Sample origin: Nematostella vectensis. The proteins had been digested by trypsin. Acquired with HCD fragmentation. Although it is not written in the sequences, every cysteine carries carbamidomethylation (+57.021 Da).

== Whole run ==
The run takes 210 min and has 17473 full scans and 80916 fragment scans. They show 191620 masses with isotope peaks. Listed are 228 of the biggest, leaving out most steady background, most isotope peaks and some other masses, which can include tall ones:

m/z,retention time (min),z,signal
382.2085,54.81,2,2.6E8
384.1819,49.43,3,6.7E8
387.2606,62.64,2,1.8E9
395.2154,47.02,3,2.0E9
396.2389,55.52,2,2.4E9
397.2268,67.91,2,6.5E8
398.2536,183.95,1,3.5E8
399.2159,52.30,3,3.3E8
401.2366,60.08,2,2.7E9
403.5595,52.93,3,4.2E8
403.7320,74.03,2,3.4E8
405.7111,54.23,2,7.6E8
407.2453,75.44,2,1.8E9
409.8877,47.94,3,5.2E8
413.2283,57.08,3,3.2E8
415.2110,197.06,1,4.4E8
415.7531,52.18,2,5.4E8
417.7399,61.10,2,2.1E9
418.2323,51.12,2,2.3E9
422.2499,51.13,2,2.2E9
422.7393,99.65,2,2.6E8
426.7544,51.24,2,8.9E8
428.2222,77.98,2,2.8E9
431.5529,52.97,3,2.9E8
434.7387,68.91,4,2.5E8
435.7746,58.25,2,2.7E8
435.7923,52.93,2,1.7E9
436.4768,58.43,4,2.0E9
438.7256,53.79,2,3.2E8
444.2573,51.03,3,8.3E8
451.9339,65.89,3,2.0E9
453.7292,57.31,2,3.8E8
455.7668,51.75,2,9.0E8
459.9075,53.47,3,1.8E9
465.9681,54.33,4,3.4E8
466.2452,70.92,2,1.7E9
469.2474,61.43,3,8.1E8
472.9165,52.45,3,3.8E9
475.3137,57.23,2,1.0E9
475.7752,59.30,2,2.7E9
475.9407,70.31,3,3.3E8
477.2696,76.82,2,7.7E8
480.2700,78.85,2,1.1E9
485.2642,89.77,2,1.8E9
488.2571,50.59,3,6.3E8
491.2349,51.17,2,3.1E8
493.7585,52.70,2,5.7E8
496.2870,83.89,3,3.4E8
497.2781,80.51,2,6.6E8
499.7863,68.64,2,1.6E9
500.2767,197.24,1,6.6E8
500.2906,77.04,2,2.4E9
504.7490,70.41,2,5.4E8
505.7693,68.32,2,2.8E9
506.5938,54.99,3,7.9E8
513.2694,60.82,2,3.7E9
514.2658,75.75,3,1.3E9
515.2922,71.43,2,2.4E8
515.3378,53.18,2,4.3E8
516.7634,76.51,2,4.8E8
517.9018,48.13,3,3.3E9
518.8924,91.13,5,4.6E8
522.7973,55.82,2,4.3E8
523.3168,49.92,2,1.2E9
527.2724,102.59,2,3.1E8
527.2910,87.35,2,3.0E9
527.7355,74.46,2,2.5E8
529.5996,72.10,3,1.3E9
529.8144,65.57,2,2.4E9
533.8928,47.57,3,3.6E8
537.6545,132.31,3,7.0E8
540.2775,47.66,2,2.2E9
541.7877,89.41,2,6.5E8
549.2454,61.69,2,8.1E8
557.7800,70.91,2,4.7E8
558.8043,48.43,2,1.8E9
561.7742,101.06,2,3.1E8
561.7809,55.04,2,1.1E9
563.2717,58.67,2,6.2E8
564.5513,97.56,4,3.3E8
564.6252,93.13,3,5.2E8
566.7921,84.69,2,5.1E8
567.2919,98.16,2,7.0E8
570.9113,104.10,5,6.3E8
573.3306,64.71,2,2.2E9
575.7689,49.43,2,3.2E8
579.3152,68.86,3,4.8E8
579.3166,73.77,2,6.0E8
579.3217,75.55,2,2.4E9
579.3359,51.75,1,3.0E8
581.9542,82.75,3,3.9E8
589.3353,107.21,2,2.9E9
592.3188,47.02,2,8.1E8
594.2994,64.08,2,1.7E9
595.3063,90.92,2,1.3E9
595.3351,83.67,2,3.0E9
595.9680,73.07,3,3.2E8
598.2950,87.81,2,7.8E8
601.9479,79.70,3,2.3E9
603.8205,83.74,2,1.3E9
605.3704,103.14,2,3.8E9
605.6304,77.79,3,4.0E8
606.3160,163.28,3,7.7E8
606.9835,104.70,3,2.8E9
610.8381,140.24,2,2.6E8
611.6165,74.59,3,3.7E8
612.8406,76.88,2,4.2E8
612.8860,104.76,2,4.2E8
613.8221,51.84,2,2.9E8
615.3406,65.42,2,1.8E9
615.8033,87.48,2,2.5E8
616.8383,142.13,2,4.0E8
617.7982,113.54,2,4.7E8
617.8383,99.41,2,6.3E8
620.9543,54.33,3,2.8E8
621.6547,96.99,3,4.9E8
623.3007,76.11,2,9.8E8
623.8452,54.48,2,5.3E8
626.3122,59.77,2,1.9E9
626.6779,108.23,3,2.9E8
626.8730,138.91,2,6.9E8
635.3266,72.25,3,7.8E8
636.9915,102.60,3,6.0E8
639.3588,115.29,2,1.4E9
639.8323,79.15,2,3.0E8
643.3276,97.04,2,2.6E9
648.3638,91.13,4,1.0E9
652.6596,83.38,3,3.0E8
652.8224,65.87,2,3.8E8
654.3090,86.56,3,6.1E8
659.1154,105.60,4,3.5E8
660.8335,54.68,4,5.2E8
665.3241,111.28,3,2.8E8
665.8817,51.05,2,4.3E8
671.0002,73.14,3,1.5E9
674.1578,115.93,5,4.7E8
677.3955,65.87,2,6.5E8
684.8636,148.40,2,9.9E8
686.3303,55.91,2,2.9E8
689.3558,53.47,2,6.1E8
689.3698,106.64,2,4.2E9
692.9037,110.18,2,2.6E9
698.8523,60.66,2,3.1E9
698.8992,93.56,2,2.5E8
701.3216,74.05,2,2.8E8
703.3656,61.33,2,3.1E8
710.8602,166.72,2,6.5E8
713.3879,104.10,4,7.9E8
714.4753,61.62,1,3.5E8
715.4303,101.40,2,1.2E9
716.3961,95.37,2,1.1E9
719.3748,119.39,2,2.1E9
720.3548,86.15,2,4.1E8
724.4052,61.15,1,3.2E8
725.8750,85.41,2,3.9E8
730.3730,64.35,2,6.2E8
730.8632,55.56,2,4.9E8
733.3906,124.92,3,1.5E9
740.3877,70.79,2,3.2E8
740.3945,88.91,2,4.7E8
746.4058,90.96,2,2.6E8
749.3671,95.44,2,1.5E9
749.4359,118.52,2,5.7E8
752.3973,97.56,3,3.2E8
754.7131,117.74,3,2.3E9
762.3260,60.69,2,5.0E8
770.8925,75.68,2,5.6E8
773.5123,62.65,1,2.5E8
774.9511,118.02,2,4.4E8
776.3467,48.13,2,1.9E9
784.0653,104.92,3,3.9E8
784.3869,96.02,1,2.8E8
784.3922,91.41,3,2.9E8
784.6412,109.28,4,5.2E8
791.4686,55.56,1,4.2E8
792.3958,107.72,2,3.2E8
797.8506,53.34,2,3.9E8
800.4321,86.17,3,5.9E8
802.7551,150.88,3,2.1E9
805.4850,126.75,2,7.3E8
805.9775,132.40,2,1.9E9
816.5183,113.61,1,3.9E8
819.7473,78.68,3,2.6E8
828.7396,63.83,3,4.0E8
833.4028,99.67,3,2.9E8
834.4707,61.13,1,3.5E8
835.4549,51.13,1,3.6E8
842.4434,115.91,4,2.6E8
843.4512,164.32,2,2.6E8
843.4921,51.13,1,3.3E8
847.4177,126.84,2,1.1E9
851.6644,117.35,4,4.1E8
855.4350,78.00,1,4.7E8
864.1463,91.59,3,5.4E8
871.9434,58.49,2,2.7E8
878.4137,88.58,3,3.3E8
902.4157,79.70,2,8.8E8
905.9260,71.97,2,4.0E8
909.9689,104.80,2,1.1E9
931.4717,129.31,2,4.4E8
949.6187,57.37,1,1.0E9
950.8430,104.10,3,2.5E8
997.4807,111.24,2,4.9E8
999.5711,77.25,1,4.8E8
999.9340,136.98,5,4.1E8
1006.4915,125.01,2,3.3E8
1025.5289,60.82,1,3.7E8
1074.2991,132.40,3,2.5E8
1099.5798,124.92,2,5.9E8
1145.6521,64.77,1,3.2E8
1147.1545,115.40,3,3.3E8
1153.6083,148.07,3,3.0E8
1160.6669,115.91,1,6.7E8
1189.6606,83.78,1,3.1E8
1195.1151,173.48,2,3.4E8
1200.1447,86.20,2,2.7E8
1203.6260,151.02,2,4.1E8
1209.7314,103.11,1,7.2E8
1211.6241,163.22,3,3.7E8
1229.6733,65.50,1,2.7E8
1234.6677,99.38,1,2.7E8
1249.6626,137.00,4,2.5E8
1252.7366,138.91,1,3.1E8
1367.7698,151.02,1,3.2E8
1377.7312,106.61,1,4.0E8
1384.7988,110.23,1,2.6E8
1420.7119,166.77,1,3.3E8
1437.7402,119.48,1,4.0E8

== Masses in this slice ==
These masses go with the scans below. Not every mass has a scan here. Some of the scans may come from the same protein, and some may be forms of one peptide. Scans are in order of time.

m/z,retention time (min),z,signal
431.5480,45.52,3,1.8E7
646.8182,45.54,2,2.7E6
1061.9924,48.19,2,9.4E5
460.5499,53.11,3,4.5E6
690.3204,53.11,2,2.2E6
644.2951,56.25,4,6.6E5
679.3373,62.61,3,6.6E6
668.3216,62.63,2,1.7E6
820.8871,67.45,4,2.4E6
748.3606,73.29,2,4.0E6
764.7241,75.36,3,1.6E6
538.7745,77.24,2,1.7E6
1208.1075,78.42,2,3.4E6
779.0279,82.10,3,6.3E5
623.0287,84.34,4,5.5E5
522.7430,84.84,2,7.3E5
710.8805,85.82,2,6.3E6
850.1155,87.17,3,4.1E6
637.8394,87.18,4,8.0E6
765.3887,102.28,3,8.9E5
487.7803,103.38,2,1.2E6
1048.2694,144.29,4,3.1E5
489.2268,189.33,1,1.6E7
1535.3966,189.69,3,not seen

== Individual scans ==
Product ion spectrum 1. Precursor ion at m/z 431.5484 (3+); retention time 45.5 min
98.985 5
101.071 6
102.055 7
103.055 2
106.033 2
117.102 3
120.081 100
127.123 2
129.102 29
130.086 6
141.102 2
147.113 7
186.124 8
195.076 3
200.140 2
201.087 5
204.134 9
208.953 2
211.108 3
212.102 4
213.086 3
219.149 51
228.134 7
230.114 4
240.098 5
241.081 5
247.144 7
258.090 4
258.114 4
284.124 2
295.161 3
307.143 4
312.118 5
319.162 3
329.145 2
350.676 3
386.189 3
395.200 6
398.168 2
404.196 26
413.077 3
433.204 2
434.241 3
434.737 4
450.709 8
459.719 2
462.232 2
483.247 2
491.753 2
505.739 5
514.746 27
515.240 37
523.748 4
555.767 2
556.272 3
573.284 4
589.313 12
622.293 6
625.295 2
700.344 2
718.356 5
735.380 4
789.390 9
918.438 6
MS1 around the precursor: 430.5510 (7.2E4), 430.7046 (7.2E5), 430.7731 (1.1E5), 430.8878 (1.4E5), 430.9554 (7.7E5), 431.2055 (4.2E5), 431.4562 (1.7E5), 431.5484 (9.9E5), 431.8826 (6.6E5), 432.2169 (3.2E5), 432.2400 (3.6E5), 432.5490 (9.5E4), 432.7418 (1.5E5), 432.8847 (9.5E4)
Best hit: FVQEAEGKPCK
Probability: 0.99
Protein: Superoxide dismutase [Cu-Zn] (NEMVEDRAFT_v1g165732, A7S2P2)
Peak labels: imm(Q) 101.07; imm(E) 102.06; imm(F) 120.08; y1-H2O 129.10; y1-NH3 130.09; y1 147.11; GK internal 186.12; VQ-CO internal 200.14; EA internal 201.09; a2 219.15; VQ internal 228.13; b2 247.14; PC internal 258.09; y5²⁺ 295.16; y2 307.14; QEA internal 329.15; y6-H2O²⁺ 350.68; y7²⁺ 395.20; y3 404.20; y8²⁺ 459.72; y9-H2O²⁺ 514.75; y9-NH3²⁺ 515.24; y9²⁺ 523.75; y10²⁺ 573.28; y5 589.31; y6-H2O 700.34; y6 718.36; y7 789.39; y8 918.44

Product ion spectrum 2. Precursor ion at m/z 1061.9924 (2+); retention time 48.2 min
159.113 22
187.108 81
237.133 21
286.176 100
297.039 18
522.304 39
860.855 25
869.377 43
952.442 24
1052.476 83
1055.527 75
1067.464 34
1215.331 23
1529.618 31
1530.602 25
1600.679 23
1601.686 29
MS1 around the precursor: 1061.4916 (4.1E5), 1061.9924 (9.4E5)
Best hit: SVVVHADEDDLGRGGHEDSK selected as M+1
Probability: 0.90
Protein: Superoxide dismutase [Cu-Zn] (NEMVEDRAFT_v1g165732, A7S2P2)
Peak labels: a2 159.11; b2 187.11; VH internal 237.13; b3 286.18; b5 522.30; y16-NH3²⁺ 860.86; y16²⁺ 869.38; b9 952.44; y10 1055.53; b10 1067.46; y15 1600.68; y15 M+1 1601.69

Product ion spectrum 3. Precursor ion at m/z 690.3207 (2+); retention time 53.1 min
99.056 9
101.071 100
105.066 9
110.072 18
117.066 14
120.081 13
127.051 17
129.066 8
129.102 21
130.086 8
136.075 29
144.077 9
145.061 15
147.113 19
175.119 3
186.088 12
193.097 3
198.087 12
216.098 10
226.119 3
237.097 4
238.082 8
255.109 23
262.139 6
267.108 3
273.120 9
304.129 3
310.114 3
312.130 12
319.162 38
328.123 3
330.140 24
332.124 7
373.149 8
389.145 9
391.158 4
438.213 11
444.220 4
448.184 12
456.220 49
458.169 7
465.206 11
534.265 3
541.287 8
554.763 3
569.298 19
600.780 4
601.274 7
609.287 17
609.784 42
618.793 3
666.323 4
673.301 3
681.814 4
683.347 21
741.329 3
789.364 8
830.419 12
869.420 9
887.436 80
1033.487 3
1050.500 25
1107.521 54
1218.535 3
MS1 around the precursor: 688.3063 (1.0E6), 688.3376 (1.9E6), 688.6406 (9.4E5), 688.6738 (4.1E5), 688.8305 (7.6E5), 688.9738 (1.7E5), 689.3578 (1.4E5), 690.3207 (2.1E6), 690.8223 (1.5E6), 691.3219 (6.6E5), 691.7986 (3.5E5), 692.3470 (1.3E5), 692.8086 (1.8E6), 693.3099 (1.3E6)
Best hit: GSQGYGFNLHGDK
Probability: 0.99
Protein: PDZ domain-containing protein (NEMVEDRAFT_v1g29735, A7S1S4)
Peak labels: imm(Q) 101.07; imm(H) 110.07; a2 117.07; imm(F) 120.08; b2-H2O 127.05; y1-H2O 129.10; y1-NH3 130.09; imm(Y) 136.08; b2 145.06; y1 147.11; QG internal 186.09; SQ-H2O internal 198.09; SQ internal 216.10; b3-H2O 255.11; y2 262.14; b3 273.12; HGD internal 310.11; b4-H2O 312.13; y3 319.16; b4 330.14; y4-H2O 438.21; y8²⁺ 444.22; y4 456.22; y11-H2O²⁺ 609.29; y11-NH3²⁺ 609.78; y6-NH3 666.32; y6 683.35; y7 830.42; y8-H2O 869.42; y8 887.44; y9 1050.50; y10 1107.52

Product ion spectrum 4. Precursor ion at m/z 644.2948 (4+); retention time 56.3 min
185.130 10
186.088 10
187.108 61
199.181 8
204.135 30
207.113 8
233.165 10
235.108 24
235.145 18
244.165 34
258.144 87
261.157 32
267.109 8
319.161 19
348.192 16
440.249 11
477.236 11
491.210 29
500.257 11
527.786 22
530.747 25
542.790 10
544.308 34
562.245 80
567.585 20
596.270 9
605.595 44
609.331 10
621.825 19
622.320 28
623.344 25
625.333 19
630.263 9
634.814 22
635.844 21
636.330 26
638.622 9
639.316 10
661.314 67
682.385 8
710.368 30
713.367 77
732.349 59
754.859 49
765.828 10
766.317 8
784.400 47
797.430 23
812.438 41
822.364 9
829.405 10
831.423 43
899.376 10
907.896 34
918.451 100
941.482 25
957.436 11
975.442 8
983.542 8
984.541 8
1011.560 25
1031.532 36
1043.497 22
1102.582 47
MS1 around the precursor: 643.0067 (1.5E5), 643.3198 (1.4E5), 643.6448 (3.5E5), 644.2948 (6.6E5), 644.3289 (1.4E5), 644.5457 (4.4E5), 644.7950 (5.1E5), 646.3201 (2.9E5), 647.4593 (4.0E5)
Best hit: not identified

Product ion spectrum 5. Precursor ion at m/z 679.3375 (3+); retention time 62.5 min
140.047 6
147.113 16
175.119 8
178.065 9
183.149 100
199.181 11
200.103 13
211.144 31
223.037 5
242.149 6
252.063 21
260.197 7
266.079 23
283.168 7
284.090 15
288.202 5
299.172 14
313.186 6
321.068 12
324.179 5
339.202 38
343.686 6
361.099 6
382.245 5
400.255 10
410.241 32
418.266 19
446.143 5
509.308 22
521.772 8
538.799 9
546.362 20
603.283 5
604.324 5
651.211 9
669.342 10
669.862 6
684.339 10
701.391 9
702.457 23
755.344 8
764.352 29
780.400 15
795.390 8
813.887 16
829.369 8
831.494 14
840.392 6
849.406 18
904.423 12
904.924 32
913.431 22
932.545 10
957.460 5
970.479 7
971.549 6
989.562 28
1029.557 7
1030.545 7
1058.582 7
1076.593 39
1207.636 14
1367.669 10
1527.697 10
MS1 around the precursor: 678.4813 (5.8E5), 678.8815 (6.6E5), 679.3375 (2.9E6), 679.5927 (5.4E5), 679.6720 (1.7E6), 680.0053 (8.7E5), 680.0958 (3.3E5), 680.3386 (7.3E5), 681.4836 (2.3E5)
Best hit: PIQAVCCMSGTEGVKGTIK
Probability: 0.99
Protein: Superoxide dismutase [Cu-Zn] (NEMVEDRAFT_v1g165732, A7S2P2)
Peak labels: y1 147.11; a2 183.15; QA internal 200.10; b2 211.14; IQ internal 242.15; y2 260.20; QAV internal 299.17; IQA internal 313.19; CC internal 321.07; b3 339.20; a4 382.25; y4-H2O 400.26; b4 410.24; y4 418.27; b5 509.31; y11²⁺ 538.80; y5 546.36; y12²⁺ 604.32; b6 669.34; y13²⁺ 684.34; y7 702.46; y14-H2O²⁺ 755.34; y14²⁺ 764.35; y15²⁺ 813.89; b7 829.37; y8 831.49; y16-H2O²⁺ 840.39; y16²⁺ 849.41; y17-H2O²⁺ 904.42; y17-NH3²⁺ 904.92; y17²⁺ 913.43; y9 932.55; y10-H2O 971.55; y10 989.56; y11-H2O 1058.58; y11 1076.59; y12 1207.64; y13 1367.67; y14 1527.70

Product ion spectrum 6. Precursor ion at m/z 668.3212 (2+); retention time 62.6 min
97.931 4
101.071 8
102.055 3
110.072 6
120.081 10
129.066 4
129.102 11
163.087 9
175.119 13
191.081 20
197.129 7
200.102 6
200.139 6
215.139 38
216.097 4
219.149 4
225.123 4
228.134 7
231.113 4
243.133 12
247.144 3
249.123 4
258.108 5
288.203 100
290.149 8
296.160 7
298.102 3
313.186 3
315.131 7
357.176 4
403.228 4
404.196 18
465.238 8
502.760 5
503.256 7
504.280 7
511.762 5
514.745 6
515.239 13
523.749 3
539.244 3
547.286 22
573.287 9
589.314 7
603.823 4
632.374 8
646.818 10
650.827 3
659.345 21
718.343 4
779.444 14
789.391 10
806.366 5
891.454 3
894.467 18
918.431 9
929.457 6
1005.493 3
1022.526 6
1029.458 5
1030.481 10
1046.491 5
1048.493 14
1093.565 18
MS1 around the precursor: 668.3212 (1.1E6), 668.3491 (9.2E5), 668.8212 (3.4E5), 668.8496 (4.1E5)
Against scan 1, this peptide measures about 43.00 Da heavier. Shared peaks include that scan's y3, y5, y7, y8, y9²⁺ and y10²⁺. Shifted by that mass: scan 1's b2 to 290.15.
Best hit: [+43.0058]-FVQEAEGKPCK
Probability: 0.80
Protein: Superoxide dismutase [Cu-Zn] (NEMVEDRAFT_v1g165732, A7S2P2), if the peptide is right
Peak labels: imm(Q) 101.07; imm(E) 102.06; imm(F) 120.08; y1-H2O 129.10; a1 163.09; b1 191.08; AEG internal 258.11; b2 290.15; VQE internal 357.18; y3 404.20; y9-H2O²⁺ 514.75; y9-NH3²⁺ 515.24; y9²⁺ 523.75; y10²⁺ 573.29; y5 589.31; y7 789.39; y8 918.43; y9-NH3 1029.46; y9 1046.49

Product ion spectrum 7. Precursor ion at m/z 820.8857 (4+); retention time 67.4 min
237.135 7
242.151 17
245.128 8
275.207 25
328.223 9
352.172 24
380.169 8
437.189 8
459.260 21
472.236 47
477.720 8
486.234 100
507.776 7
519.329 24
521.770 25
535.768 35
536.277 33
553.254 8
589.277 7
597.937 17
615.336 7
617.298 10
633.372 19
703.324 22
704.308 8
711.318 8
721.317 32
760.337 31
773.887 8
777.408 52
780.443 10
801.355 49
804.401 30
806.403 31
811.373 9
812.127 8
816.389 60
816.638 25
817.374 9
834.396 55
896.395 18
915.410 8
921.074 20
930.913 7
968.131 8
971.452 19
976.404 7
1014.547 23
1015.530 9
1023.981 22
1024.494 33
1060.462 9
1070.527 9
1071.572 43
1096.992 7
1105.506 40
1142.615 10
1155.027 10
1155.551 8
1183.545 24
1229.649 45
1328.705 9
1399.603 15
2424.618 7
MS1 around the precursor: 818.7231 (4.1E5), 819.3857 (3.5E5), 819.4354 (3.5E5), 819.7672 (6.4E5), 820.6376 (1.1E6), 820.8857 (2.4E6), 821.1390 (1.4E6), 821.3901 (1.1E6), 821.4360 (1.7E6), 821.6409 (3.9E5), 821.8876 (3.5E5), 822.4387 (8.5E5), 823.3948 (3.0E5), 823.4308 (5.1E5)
Best hit: AGNHGFHIHVYGDNTNGCVSAGPHFNPFKK selected as M+1
Probability: 0.99
Protein: Superoxide dismutase [Cu-Zn] (NEMVEDRAFT_v1g165732, A7S2P2)
Peak labels: HV internal 237.14; PF internal 245.13; y2 275.21; a4 352.17; b4 380.17; b5 437.19; y7²⁺ 459.26; b9-NH3²⁺ 477.72; b9²⁺ 486.23; y8²⁺ 507.78; y4 519.33; b10²⁺ 535.77; b17³⁺ 597.94; y11²⁺ 615.34; b11²⁺ 617.30; y5 633.37; b13²⁺ 703.32; b7 721.32; b14²⁺ 760.34; y6 780.44; a8 806.40; precursor-NH3⁴⁺ 816.39; precursor-NH3⁴⁺ M+1 816.64; b8-NH3 817.37; b8 834.40; b17²⁺ 896.40; b26³⁺ 921.07; b9 971.45; b18²⁺ 976.40; y8 1014.55; y19²⁺ 1023.98; b20-H2O²⁺ 1060.46; b10 1070.53; y9 1071.57; y20-NH3²⁺ 1096.99; y20²⁺ 1105.51; y10 1142.62; y21²⁺ 1155.03; y11 1229.65; y12 1328.71

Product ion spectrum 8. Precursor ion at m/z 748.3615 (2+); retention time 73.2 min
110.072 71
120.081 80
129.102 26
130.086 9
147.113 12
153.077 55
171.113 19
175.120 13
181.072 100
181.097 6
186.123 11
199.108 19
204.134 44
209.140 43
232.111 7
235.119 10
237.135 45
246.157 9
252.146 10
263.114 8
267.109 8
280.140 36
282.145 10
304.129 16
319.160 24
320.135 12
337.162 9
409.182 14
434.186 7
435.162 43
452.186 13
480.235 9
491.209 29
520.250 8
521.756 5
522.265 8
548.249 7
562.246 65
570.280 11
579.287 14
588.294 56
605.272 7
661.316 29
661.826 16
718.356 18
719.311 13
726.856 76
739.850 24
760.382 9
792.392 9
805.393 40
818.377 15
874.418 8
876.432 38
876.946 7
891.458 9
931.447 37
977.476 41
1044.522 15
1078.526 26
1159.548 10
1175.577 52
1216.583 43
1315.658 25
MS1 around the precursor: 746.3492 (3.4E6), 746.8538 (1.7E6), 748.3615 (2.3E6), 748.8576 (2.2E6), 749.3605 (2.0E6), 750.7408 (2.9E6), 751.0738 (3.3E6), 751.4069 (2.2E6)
Best hit: [+43.0058]-HVGDLGNVVAGDDGK
Probability: 0.90
Protein: Superoxide dismutase [Cu-Zn] (NEMVEDRAFT_v1g165732, A7S2P2)
Peak labels: imm(H) 110.07; y1-H2O 129.10; y1-NH3 130.09; y1 147.11; a1 153.08; LG internal 171.11; b1 181.07; y2-H2O 186.12; y2 204.13; a2 252.15; b2 280.14; y3 319.16; b3 337.16; y4 434.19; b4 452.19; y5 491.21; y6 562.25; y7 661.32; b7-NH3 719.31; precursor-NH3²⁺ 739.85; y8 760.38; b8-NH3 818.38; y9 874.42; y10 931.45; y11 1044.52; y12 1159.55; y13 1216.58; y14 1315.66

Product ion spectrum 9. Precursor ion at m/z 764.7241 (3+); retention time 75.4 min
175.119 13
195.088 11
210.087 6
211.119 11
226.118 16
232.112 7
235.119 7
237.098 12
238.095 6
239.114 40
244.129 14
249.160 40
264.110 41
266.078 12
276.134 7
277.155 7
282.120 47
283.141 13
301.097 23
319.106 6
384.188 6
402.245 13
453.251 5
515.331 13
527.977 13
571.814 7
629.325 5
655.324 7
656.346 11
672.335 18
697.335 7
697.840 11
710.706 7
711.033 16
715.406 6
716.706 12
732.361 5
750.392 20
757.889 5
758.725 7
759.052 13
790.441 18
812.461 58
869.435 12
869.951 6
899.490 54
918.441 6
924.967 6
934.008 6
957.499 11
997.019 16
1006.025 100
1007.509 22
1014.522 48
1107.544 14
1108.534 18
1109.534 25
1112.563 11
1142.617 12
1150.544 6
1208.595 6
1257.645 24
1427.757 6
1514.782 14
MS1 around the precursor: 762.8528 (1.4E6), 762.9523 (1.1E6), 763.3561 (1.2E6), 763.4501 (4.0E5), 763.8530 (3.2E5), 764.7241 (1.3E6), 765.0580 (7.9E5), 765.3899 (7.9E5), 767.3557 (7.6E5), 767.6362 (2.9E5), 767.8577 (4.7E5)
Best hit: [+43.0058]-THPGQTISAVDKDSPAEIGGLR
Probability: 0.85
Protein: PDZ domain-containing protein (NEMVEDRAFT_v1g29735, A7S1S4)
Peak labels: y1 175.12; HP internal 235.12; DK internal 244.13; b2-H2O 264.11; b2 282.12; PGQ internal 283.14; PGQT internal 384.19; y4 402.25; y5 515.33; y11²⁺ 571.81; y12²⁺ 629.33; b13²⁺ 697.34; b13²⁺ M+1 697.84; y7 715.41; y21³⁺ 716.71; y15²⁺ 757.89; precursor-H2O³⁺ 758.73; precursor-NH3³⁺ 759.05; y8 812.46; y9 899.49; b9-H2O 918.44; y19²⁺ 957.50; y20-H2O²⁺ 997.02; y20²⁺ 1006.03; y10 1014.52; y11 1142.62; b11 1150.54; y12 1257.65; y14 1427.76; y15 1514.78

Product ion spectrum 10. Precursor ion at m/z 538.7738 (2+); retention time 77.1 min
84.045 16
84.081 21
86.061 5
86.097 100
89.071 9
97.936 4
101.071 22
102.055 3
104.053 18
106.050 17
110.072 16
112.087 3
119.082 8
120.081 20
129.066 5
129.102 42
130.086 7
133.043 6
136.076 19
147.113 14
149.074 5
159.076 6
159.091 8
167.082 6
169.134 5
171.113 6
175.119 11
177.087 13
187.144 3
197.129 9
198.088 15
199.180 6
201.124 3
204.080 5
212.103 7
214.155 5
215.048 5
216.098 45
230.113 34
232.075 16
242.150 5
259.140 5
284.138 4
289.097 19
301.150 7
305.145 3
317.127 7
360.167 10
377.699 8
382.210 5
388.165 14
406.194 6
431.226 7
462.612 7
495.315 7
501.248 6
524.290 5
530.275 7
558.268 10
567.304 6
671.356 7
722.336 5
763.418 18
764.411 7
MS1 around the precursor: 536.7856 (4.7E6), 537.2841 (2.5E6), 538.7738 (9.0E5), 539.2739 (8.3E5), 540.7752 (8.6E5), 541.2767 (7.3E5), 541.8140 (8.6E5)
Best hit: ACGVIGITQAS
Probability: 0.99
Protein: Superoxide dismutase [Cu-Zn] (NEMVEDRAFT_v1g165732, A7S2P2)
Peak labels: imm(Q-NH3) 84.05; imm(L/I) 86.10; imm(Q) 101.07; y1 106.05; imm(C(cam)) 133.04; y2-H2O 159.08; y2 177.09; a2 204.08; b2 232.08; b3 289.10; TQA internal 301.15; y3 305.15; CGV internal 317.13; b4 388.17; y4 406.19; b5 501.25; a6 530.28; b6 558.27; b7 671.36

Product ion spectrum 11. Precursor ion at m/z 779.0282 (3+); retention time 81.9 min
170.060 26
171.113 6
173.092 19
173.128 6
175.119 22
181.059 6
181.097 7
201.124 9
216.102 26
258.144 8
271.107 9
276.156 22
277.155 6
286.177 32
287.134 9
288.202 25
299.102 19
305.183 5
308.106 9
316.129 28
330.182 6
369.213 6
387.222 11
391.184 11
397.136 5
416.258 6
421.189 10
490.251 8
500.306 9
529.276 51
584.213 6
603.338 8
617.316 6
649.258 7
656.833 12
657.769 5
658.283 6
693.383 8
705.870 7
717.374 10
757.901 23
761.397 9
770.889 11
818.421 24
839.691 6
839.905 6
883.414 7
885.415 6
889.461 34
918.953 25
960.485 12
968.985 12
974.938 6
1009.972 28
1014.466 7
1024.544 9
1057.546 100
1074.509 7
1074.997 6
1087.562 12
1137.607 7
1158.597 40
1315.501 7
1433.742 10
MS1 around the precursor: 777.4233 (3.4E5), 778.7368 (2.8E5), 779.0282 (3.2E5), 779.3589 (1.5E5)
Best hit: WEAGCRPDGTDSIASQIVDEK selected as M+1
Probability: 0.90
Protein: Diphosphomevalonate decarboxylase (NEMVEDRAFT_v1g118942, A7SHV3)
Peak labels: y2-H2O 258.14; y2 276.16; ASQ internal 287.13; b2 316.13; y3 391.18; y4 490.25; y5 603.34; b12-H2O²⁺ 657.77; y7 818.42; y8 889.46; y19²⁺ 1009.97; y20²⁺ 1074.51; b12-NH3 1315.50

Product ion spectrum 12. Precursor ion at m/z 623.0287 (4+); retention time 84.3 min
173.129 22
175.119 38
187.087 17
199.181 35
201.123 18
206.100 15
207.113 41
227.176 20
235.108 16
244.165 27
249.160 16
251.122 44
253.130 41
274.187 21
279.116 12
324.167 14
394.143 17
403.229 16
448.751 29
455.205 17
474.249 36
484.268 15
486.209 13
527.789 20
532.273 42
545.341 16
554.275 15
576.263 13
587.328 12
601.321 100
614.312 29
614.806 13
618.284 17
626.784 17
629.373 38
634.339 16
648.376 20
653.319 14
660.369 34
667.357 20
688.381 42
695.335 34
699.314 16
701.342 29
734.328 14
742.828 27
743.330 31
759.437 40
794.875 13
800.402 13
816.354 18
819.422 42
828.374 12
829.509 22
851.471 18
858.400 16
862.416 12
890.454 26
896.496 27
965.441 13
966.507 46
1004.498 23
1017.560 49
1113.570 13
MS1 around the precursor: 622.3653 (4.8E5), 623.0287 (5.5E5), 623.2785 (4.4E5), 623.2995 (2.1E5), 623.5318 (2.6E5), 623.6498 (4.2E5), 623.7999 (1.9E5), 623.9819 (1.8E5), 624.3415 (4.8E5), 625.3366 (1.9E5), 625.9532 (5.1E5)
Best hit: RNDQWQHWTYSEYYEEVR
Probability: 0.99
Protein: long-chain-fatty-acid--CoA ligase (NEMVEDRAFT_v1g231022, A7SW65)
Peak labels: y1 175.12; y2 274.19; y3 403.23; y4 532.27; b8²⁺ 576.26; b9²⁺ 626.78; y5 695.34; b10-H2O²⁺ 699.31; b11-H2O²⁺ 742.83; b11-H2O²⁺ M+1 743.33; b12²⁺ 816.35; b6 828.37; y6 858.40; b7 965.44
Looks chimeric with: MFDAIMNFKK (2+), giving b2 279.12; b3 394.14; y5 667.36; y8 966.51; y9 1113.57

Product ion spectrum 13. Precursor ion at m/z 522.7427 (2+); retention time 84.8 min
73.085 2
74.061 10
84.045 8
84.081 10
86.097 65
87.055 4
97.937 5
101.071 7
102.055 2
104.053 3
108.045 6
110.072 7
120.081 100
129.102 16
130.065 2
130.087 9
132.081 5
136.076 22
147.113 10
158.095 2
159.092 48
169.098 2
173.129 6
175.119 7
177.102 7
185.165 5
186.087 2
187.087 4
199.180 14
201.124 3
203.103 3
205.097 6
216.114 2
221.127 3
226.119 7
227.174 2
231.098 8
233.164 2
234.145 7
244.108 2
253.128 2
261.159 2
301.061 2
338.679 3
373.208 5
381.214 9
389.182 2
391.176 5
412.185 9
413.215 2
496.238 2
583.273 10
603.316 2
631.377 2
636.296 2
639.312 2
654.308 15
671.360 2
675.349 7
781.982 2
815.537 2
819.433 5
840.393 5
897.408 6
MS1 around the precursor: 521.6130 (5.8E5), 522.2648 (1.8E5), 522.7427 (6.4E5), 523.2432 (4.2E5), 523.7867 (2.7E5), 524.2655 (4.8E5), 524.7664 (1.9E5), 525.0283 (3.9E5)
Best hit: FGWASDFSK
Probability: 0.99
Protein: Uncharacterized protein (NEMVEDRAFT_v1g247082, A7SSA0)
Peak labels: imm(K-NH3) 84.08; imm(F) 120.08; y1-H2O 129.10; y1-NH3 130.09; y1 147.11; imm(W) 159.09; a2 177.10; b2-H2O 187.09; b2 205.10; GW-CO internal 216.11; y2 234.15; GW internal 244.11; y3 381.21; b3 391.18; y7-NH3²⁺ 412.19; y4 496.24; y5 583.27; y6-H2O 636.30; y6 654.31; y7 840.39; y8 897.41

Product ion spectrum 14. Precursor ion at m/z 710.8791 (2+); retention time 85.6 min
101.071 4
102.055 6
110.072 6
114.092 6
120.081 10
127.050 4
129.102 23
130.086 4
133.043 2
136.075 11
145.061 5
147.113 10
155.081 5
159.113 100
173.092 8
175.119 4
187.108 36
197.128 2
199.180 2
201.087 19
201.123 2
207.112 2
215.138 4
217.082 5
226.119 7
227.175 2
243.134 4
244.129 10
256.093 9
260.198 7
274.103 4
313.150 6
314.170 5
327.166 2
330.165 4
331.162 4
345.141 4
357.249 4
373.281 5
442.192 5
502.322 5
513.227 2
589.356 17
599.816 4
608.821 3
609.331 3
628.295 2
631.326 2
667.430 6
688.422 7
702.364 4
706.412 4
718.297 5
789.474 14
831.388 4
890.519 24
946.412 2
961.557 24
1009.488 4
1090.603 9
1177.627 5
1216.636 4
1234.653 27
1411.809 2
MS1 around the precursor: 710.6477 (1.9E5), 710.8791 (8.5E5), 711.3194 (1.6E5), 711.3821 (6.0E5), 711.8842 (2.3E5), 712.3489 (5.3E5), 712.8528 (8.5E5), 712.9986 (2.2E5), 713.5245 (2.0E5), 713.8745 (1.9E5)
Best hit: SVGSEATTVSEILK
Probability: 0.99
Protein: long-chain-fatty-acid--CoA ligase (NEMVEDRAFT_v1g231022, A7SW65)
Peak labels: imm(E) 102.06; GS-H2O internal 127.05; y1-H2O 129.10; y1-NH3 130.09; GS internal 145.06; y1 147.11; AT-H2O internal 155.08; a2 159.11; AT internal 173.09; b2 187.11; IL-CO internal 199.18; EA internal 201.09; TV internal 201.12; EI-CO internal 215.14; SE internal 217.08; b3-H2O 226.12; IL internal 227.18; EI internal 243.13; b3 244.13; GSE-H2O internal 256.09; y2 260.20; GSE internal 274.10; b4-H2O 313.15; SEI internal 330.17; b4 331.16; GSEA internal 345.14; y3 373.28; b5-H2O 442.19; y4 502.32; b6-H2O 513.23; y5 589.36; y12-H2O²⁺ 608.82; y6 688.42; precursor-NH3²⁺ 702.36; y7 789.47; y8 890.52; y9 961.56; y10 1090.60; y11 1177.63; y12-H2O 1216.64; y12 1234.65

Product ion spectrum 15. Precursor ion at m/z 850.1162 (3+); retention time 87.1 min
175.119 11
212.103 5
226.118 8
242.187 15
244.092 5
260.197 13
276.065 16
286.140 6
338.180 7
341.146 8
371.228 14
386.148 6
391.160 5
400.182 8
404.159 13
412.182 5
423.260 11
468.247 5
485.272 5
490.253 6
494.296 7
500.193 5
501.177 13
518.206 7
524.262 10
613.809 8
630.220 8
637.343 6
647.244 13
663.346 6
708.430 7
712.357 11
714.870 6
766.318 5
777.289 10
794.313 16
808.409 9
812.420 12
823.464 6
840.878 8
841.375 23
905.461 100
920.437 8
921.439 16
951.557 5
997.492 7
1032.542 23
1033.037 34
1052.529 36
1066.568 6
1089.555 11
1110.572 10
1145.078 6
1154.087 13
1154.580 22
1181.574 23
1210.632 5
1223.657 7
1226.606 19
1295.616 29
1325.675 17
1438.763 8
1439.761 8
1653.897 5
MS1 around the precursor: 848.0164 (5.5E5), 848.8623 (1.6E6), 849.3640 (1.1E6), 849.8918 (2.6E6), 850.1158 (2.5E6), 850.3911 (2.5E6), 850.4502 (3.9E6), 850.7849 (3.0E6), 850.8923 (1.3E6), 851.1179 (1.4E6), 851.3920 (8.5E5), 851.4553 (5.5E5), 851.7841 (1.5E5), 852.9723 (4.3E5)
Best hit: IKENPNEATLLVCDKDTLAYLK
Probability: 0.99
Protein: PDZ domain-containing protein (NEMVEDRAFT_v1g29735, A7S1S4)
Peak labels: b2 242.19; y2 260.20; ENP internal 341.15; b3 371.23; PNEA internal 412.18; y3 423.26; b4-NH3 468.25; b4 485.27; b9-H2O²⁺ 490.25; y4 494.30; y10²⁺ 613.81; y11²⁺ 663.35; y6 708.43; y21³⁺ 812.42; y7 823.46; y8 951.56; b9 997.49; y18²⁺ 1032.54; y18²⁺ M+1 1033.04; y9 1066.57; y19²⁺ 1089.56; b10 1110.57; b20²⁺ 1145.08; y20²⁺ 1154.09; y20²⁺ M+1 1154.58; b11 1223.66; y10 1226.61; y11 1325.68; y12 1438.76; y12 M+1 1439.76
Looks chimeric with: CDKNEFPGNLWYR (2+), giving y1 175.12; b2 276.07; y2 338.18; b3 404.16; b4 518.21; y3 524.26; y4 637.34; b5 647.24; b6 794.31; y6 808.41; y7 905.46; y8 1052.53; y9 1181.57; y10 1295.62

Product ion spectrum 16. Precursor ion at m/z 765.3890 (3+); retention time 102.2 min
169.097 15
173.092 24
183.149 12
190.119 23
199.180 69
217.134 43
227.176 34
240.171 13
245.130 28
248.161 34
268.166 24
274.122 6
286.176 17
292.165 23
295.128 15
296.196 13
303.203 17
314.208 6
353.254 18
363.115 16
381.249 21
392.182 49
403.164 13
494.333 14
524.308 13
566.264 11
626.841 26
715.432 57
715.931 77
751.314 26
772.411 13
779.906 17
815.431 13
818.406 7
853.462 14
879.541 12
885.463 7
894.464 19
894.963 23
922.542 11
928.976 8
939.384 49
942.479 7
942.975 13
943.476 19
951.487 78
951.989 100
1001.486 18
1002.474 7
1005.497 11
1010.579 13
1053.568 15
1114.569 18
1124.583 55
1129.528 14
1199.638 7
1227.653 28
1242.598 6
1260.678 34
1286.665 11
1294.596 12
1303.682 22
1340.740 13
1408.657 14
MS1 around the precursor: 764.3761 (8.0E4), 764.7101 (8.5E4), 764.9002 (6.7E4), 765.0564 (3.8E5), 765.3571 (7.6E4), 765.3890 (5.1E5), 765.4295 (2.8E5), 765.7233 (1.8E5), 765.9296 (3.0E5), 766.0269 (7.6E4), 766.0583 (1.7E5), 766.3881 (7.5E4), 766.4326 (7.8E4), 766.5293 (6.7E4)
Best hit: GPILINDNKDHLLDATGNPFE selected as M+1
Probability: 0.90
Protein: Diphosphomevalonate decarboxylase (NEMVEDRAFT_v1g118942, A7SHV3)
Peak labels: a3 240.17; b3 268.17; y2 295.13; a4 353.25; b4 381.25; y3 392.18; b5 494.33; b14²⁺ 779.91; b15²⁺ 815.43; b17-H2O²⁺ 885.46; b17²⁺ 894.46; b17²⁺ M+1 894.96; b18-H2O²⁺ 942.48; b18-NH3²⁺ 942.98; b18-NH3²⁺ M+1 943.48; b18²⁺ 951.49; b18²⁺ M+1 951.99

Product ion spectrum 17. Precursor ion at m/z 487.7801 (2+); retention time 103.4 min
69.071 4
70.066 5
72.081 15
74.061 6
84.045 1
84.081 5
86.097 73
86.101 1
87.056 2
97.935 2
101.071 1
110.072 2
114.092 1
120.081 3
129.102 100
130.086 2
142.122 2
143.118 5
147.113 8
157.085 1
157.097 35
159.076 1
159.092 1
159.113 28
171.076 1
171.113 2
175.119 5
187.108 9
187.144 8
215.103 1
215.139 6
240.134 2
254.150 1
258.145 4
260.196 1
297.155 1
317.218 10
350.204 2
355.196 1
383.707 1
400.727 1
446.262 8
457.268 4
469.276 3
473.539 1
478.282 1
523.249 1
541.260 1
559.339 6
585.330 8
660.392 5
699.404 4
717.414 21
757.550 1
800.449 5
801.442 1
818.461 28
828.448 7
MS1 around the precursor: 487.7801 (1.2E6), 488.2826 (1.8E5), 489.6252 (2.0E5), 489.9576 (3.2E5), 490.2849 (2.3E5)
Best hit: [+43.0058]-ITGTIEGLK
Probability: 0.80
Protein: Superoxide dismutase [Cu-Zn] (NEMVEDRAFT_v1g165732, A7S2P2), if the peptide is right
Peak labels: imm(T) 74.06; imm(E-H2O) 84.05; imm(K-NH3) 84.08; imm(L/I) 86.10; a1 129.10; y1-NH3 130.09; GL-CO internal 143.12; y1 147.11; b1 157.10; TG internal 159.08; GL internal 171.11; TI-CO internal 187.14; TI internal 215.14; b2-H2O 240.13; b2 258.15; y2 260.20; b3-H2O 297.16; y3 317.22; y7-H2O²⁺ 350.20; y8-H2O²⁺ 400.73; y4 446.26; y5 559.34; y6 660.39; y7-H2O 699.40; y7 717.41; y8-H2O 800.45; y8-NH3 801.44; y8 818.46; b8 828.45

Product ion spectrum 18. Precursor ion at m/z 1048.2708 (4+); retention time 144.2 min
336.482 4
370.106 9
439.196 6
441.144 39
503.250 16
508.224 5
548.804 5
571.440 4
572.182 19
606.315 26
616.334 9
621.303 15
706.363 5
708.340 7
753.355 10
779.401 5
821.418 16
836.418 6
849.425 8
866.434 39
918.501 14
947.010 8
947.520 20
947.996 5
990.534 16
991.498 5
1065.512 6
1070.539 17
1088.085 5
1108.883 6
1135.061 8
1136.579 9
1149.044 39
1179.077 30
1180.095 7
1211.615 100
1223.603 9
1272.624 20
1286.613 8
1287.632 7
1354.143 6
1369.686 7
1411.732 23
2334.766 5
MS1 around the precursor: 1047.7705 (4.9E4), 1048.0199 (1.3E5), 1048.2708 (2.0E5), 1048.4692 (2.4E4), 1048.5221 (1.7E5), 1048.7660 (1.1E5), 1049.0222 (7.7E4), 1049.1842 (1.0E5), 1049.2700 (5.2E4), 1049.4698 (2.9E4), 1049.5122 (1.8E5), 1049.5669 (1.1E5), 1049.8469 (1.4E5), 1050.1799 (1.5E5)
Best hit: YFQSINIPLYELYGMSECSGPLTISIPGHVLSGSCGIK selected as M+2
Probability: 0.90
Protein: long-chain-fatty-acid--CoA ligase (NEMVEDRAFT_v1g231022, A7SW65)
Peak labels: b3 439.20; PLYE internal 503.25; b4-H2O 508.22; y12²⁺ 606.32; PLYEL internal 616.33; y6 621.30; y14²⁺ 706.36; y7 708.34; b6 753.36; y8 821.42; b7-NH3 849.43; b7 866.43; y18²⁺ 918.50; y19²⁺ 947.01; y19²⁺ M+1 947.52; y20²⁺ 990.53; y21²⁺ 1070.54; y22²⁺ 1135.06; y12 1211.62; y25²⁺ 1272.62; y26²⁺ 1354.14; y14 1411.73

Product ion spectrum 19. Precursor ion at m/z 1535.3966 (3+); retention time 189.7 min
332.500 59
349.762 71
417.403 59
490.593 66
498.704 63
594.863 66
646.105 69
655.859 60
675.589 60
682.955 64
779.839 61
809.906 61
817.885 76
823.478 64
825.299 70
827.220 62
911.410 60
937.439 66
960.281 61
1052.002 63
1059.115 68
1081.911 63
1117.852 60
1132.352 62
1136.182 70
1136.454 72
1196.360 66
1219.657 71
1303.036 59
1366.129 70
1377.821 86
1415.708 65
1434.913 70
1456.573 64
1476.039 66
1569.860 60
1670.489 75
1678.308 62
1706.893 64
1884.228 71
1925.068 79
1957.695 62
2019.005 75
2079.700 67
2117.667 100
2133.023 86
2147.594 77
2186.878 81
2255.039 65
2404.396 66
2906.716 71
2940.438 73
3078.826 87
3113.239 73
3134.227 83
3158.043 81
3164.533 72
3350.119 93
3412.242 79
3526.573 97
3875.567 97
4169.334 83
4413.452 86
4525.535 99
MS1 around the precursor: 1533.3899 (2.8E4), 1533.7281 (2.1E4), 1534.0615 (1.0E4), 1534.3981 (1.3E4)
Best hit: no peptide assigned

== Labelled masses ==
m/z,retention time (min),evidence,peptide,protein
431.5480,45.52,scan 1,FVQEAEGKPCK,Superoxide dismutase [Cu-Zn] (A7S2P2)
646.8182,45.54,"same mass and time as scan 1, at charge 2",FVQEAEGKPCK,Superoxide dismutase [Cu-Zn] (A7S2P2)
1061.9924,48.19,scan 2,SVVVHADEDDLGRGGHEDSK selected as M+1,Superoxide dismutase [Cu-Zn] (A7S2P2)
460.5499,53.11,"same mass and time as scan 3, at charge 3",GSQGYGFNLHGDK,PDZ domain-containing protein (A7S1S4)
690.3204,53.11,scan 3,GSQGYGFNLHGDK,PDZ domain-containing protein (A7S1S4)
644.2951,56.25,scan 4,no label,-
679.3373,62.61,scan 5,PIQAVCCMSGTEGVKGTIK,Superoxide dismutase [Cu-Zn] (A7S2P2)
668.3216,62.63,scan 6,[+43.0058]-FVQEAEGKPCK (uncertain),"Superoxide dismutase [Cu-Zn] (A7S2P2), if the peptide is right"
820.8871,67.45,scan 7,AGNHGFHIHVYGDNTNGCVSAGPHFNPFKK selected as M+1,Superoxide dismutase [Cu-Zn] (A7S2P2)
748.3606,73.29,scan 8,[+43.0058]-HVGDLGNVVAGDDGK,Superoxide dismutase [Cu-Zn] (A7S2P2)
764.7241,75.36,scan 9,[+43.0058]-THPGQTISAVDKDSPAEIGGLR,PDZ domain-containing protein (A7S1S4)
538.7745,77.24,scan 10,ACGVIGITQAS,Superoxide dismutase [Cu-Zn] (A7S2P2)
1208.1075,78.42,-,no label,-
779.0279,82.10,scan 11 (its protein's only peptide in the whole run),WEAGCRPDGTDSIASQIVDEK selected as M+1,Diphosphomevalonate decarboxylase (A7SHV3) (rests on one peptide)
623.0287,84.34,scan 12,RNDQWQHWTYSEYYEEVR,long-chain-fatty-acid--CoA ligase (A7SW65)
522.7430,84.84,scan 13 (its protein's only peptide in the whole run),FGWASDFSK,Uncharacterized protein (A7SSA0) (rests on one peptide)
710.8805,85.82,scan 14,SVGSEATTVSEILK,long-chain-fatty-acid--CoA ligase (A7SW65)
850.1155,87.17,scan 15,IKENPNEATLLVCDKDTLAYLK,PDZ domain-containing protein (A7S1S4)
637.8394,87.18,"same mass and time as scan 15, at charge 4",IKENPNEATLLVCDKDTLAYLK,PDZ domain-containing protein (A7S1S4)
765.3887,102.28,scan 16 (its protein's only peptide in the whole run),GPILINDNKDHLLDATGNPFE selected as M+1,Diphosphomevalonate decarboxylase (A7SHV3) (rests on one peptide)
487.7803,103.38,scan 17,[+43.0058]-ITGTIEGLK (uncertain),"Superoxide dismutase [Cu-Zn] (A7S2P2), if the peptide is right"
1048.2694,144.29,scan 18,YFQSINIPLYELYGMSECSGPLTISIPGHVLSGSCGIK selected as M+2,long-chain-fatty-acid--CoA ligase (A7SW65)
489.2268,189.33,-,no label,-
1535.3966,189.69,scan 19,no label,-

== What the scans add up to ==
- Scans 1, 2, 5, 7, 8 and 10: 6 peptides of Superoxide dismutase [Cu-Zn] (NEMVEDRAFT_v1g165732, A7S2P2). These scans cover residues 2-31, 41-70, 81-95, 117-136 and 146-156 of its 156 residues. Scans 6 and 17 may belong here too.
- Scans 3, 9 and 15: 3 peptides of PDZ domain-containing protein (NEMVEDRAFT_v1g29735, A7S1S4). These scans cover residues 4-38 and 63-84 of its 85 residues.
- Scans 11 and 16: 2 peptides of Diphosphomevalonate decarboxylase (NEMVEDRAFT_v1g118942, A7SHV3). These scans cover residues 177-197 and 386-406 of its 406 residues.
- Scans 12, 14 and 18: 3 peptides of long-chain-fatty-acid--CoA ligase (NEMVEDRAFT_v1g231022, A7SW65). These scans cover residues 5-22, 322-359 and 495-508 of its 555 residues.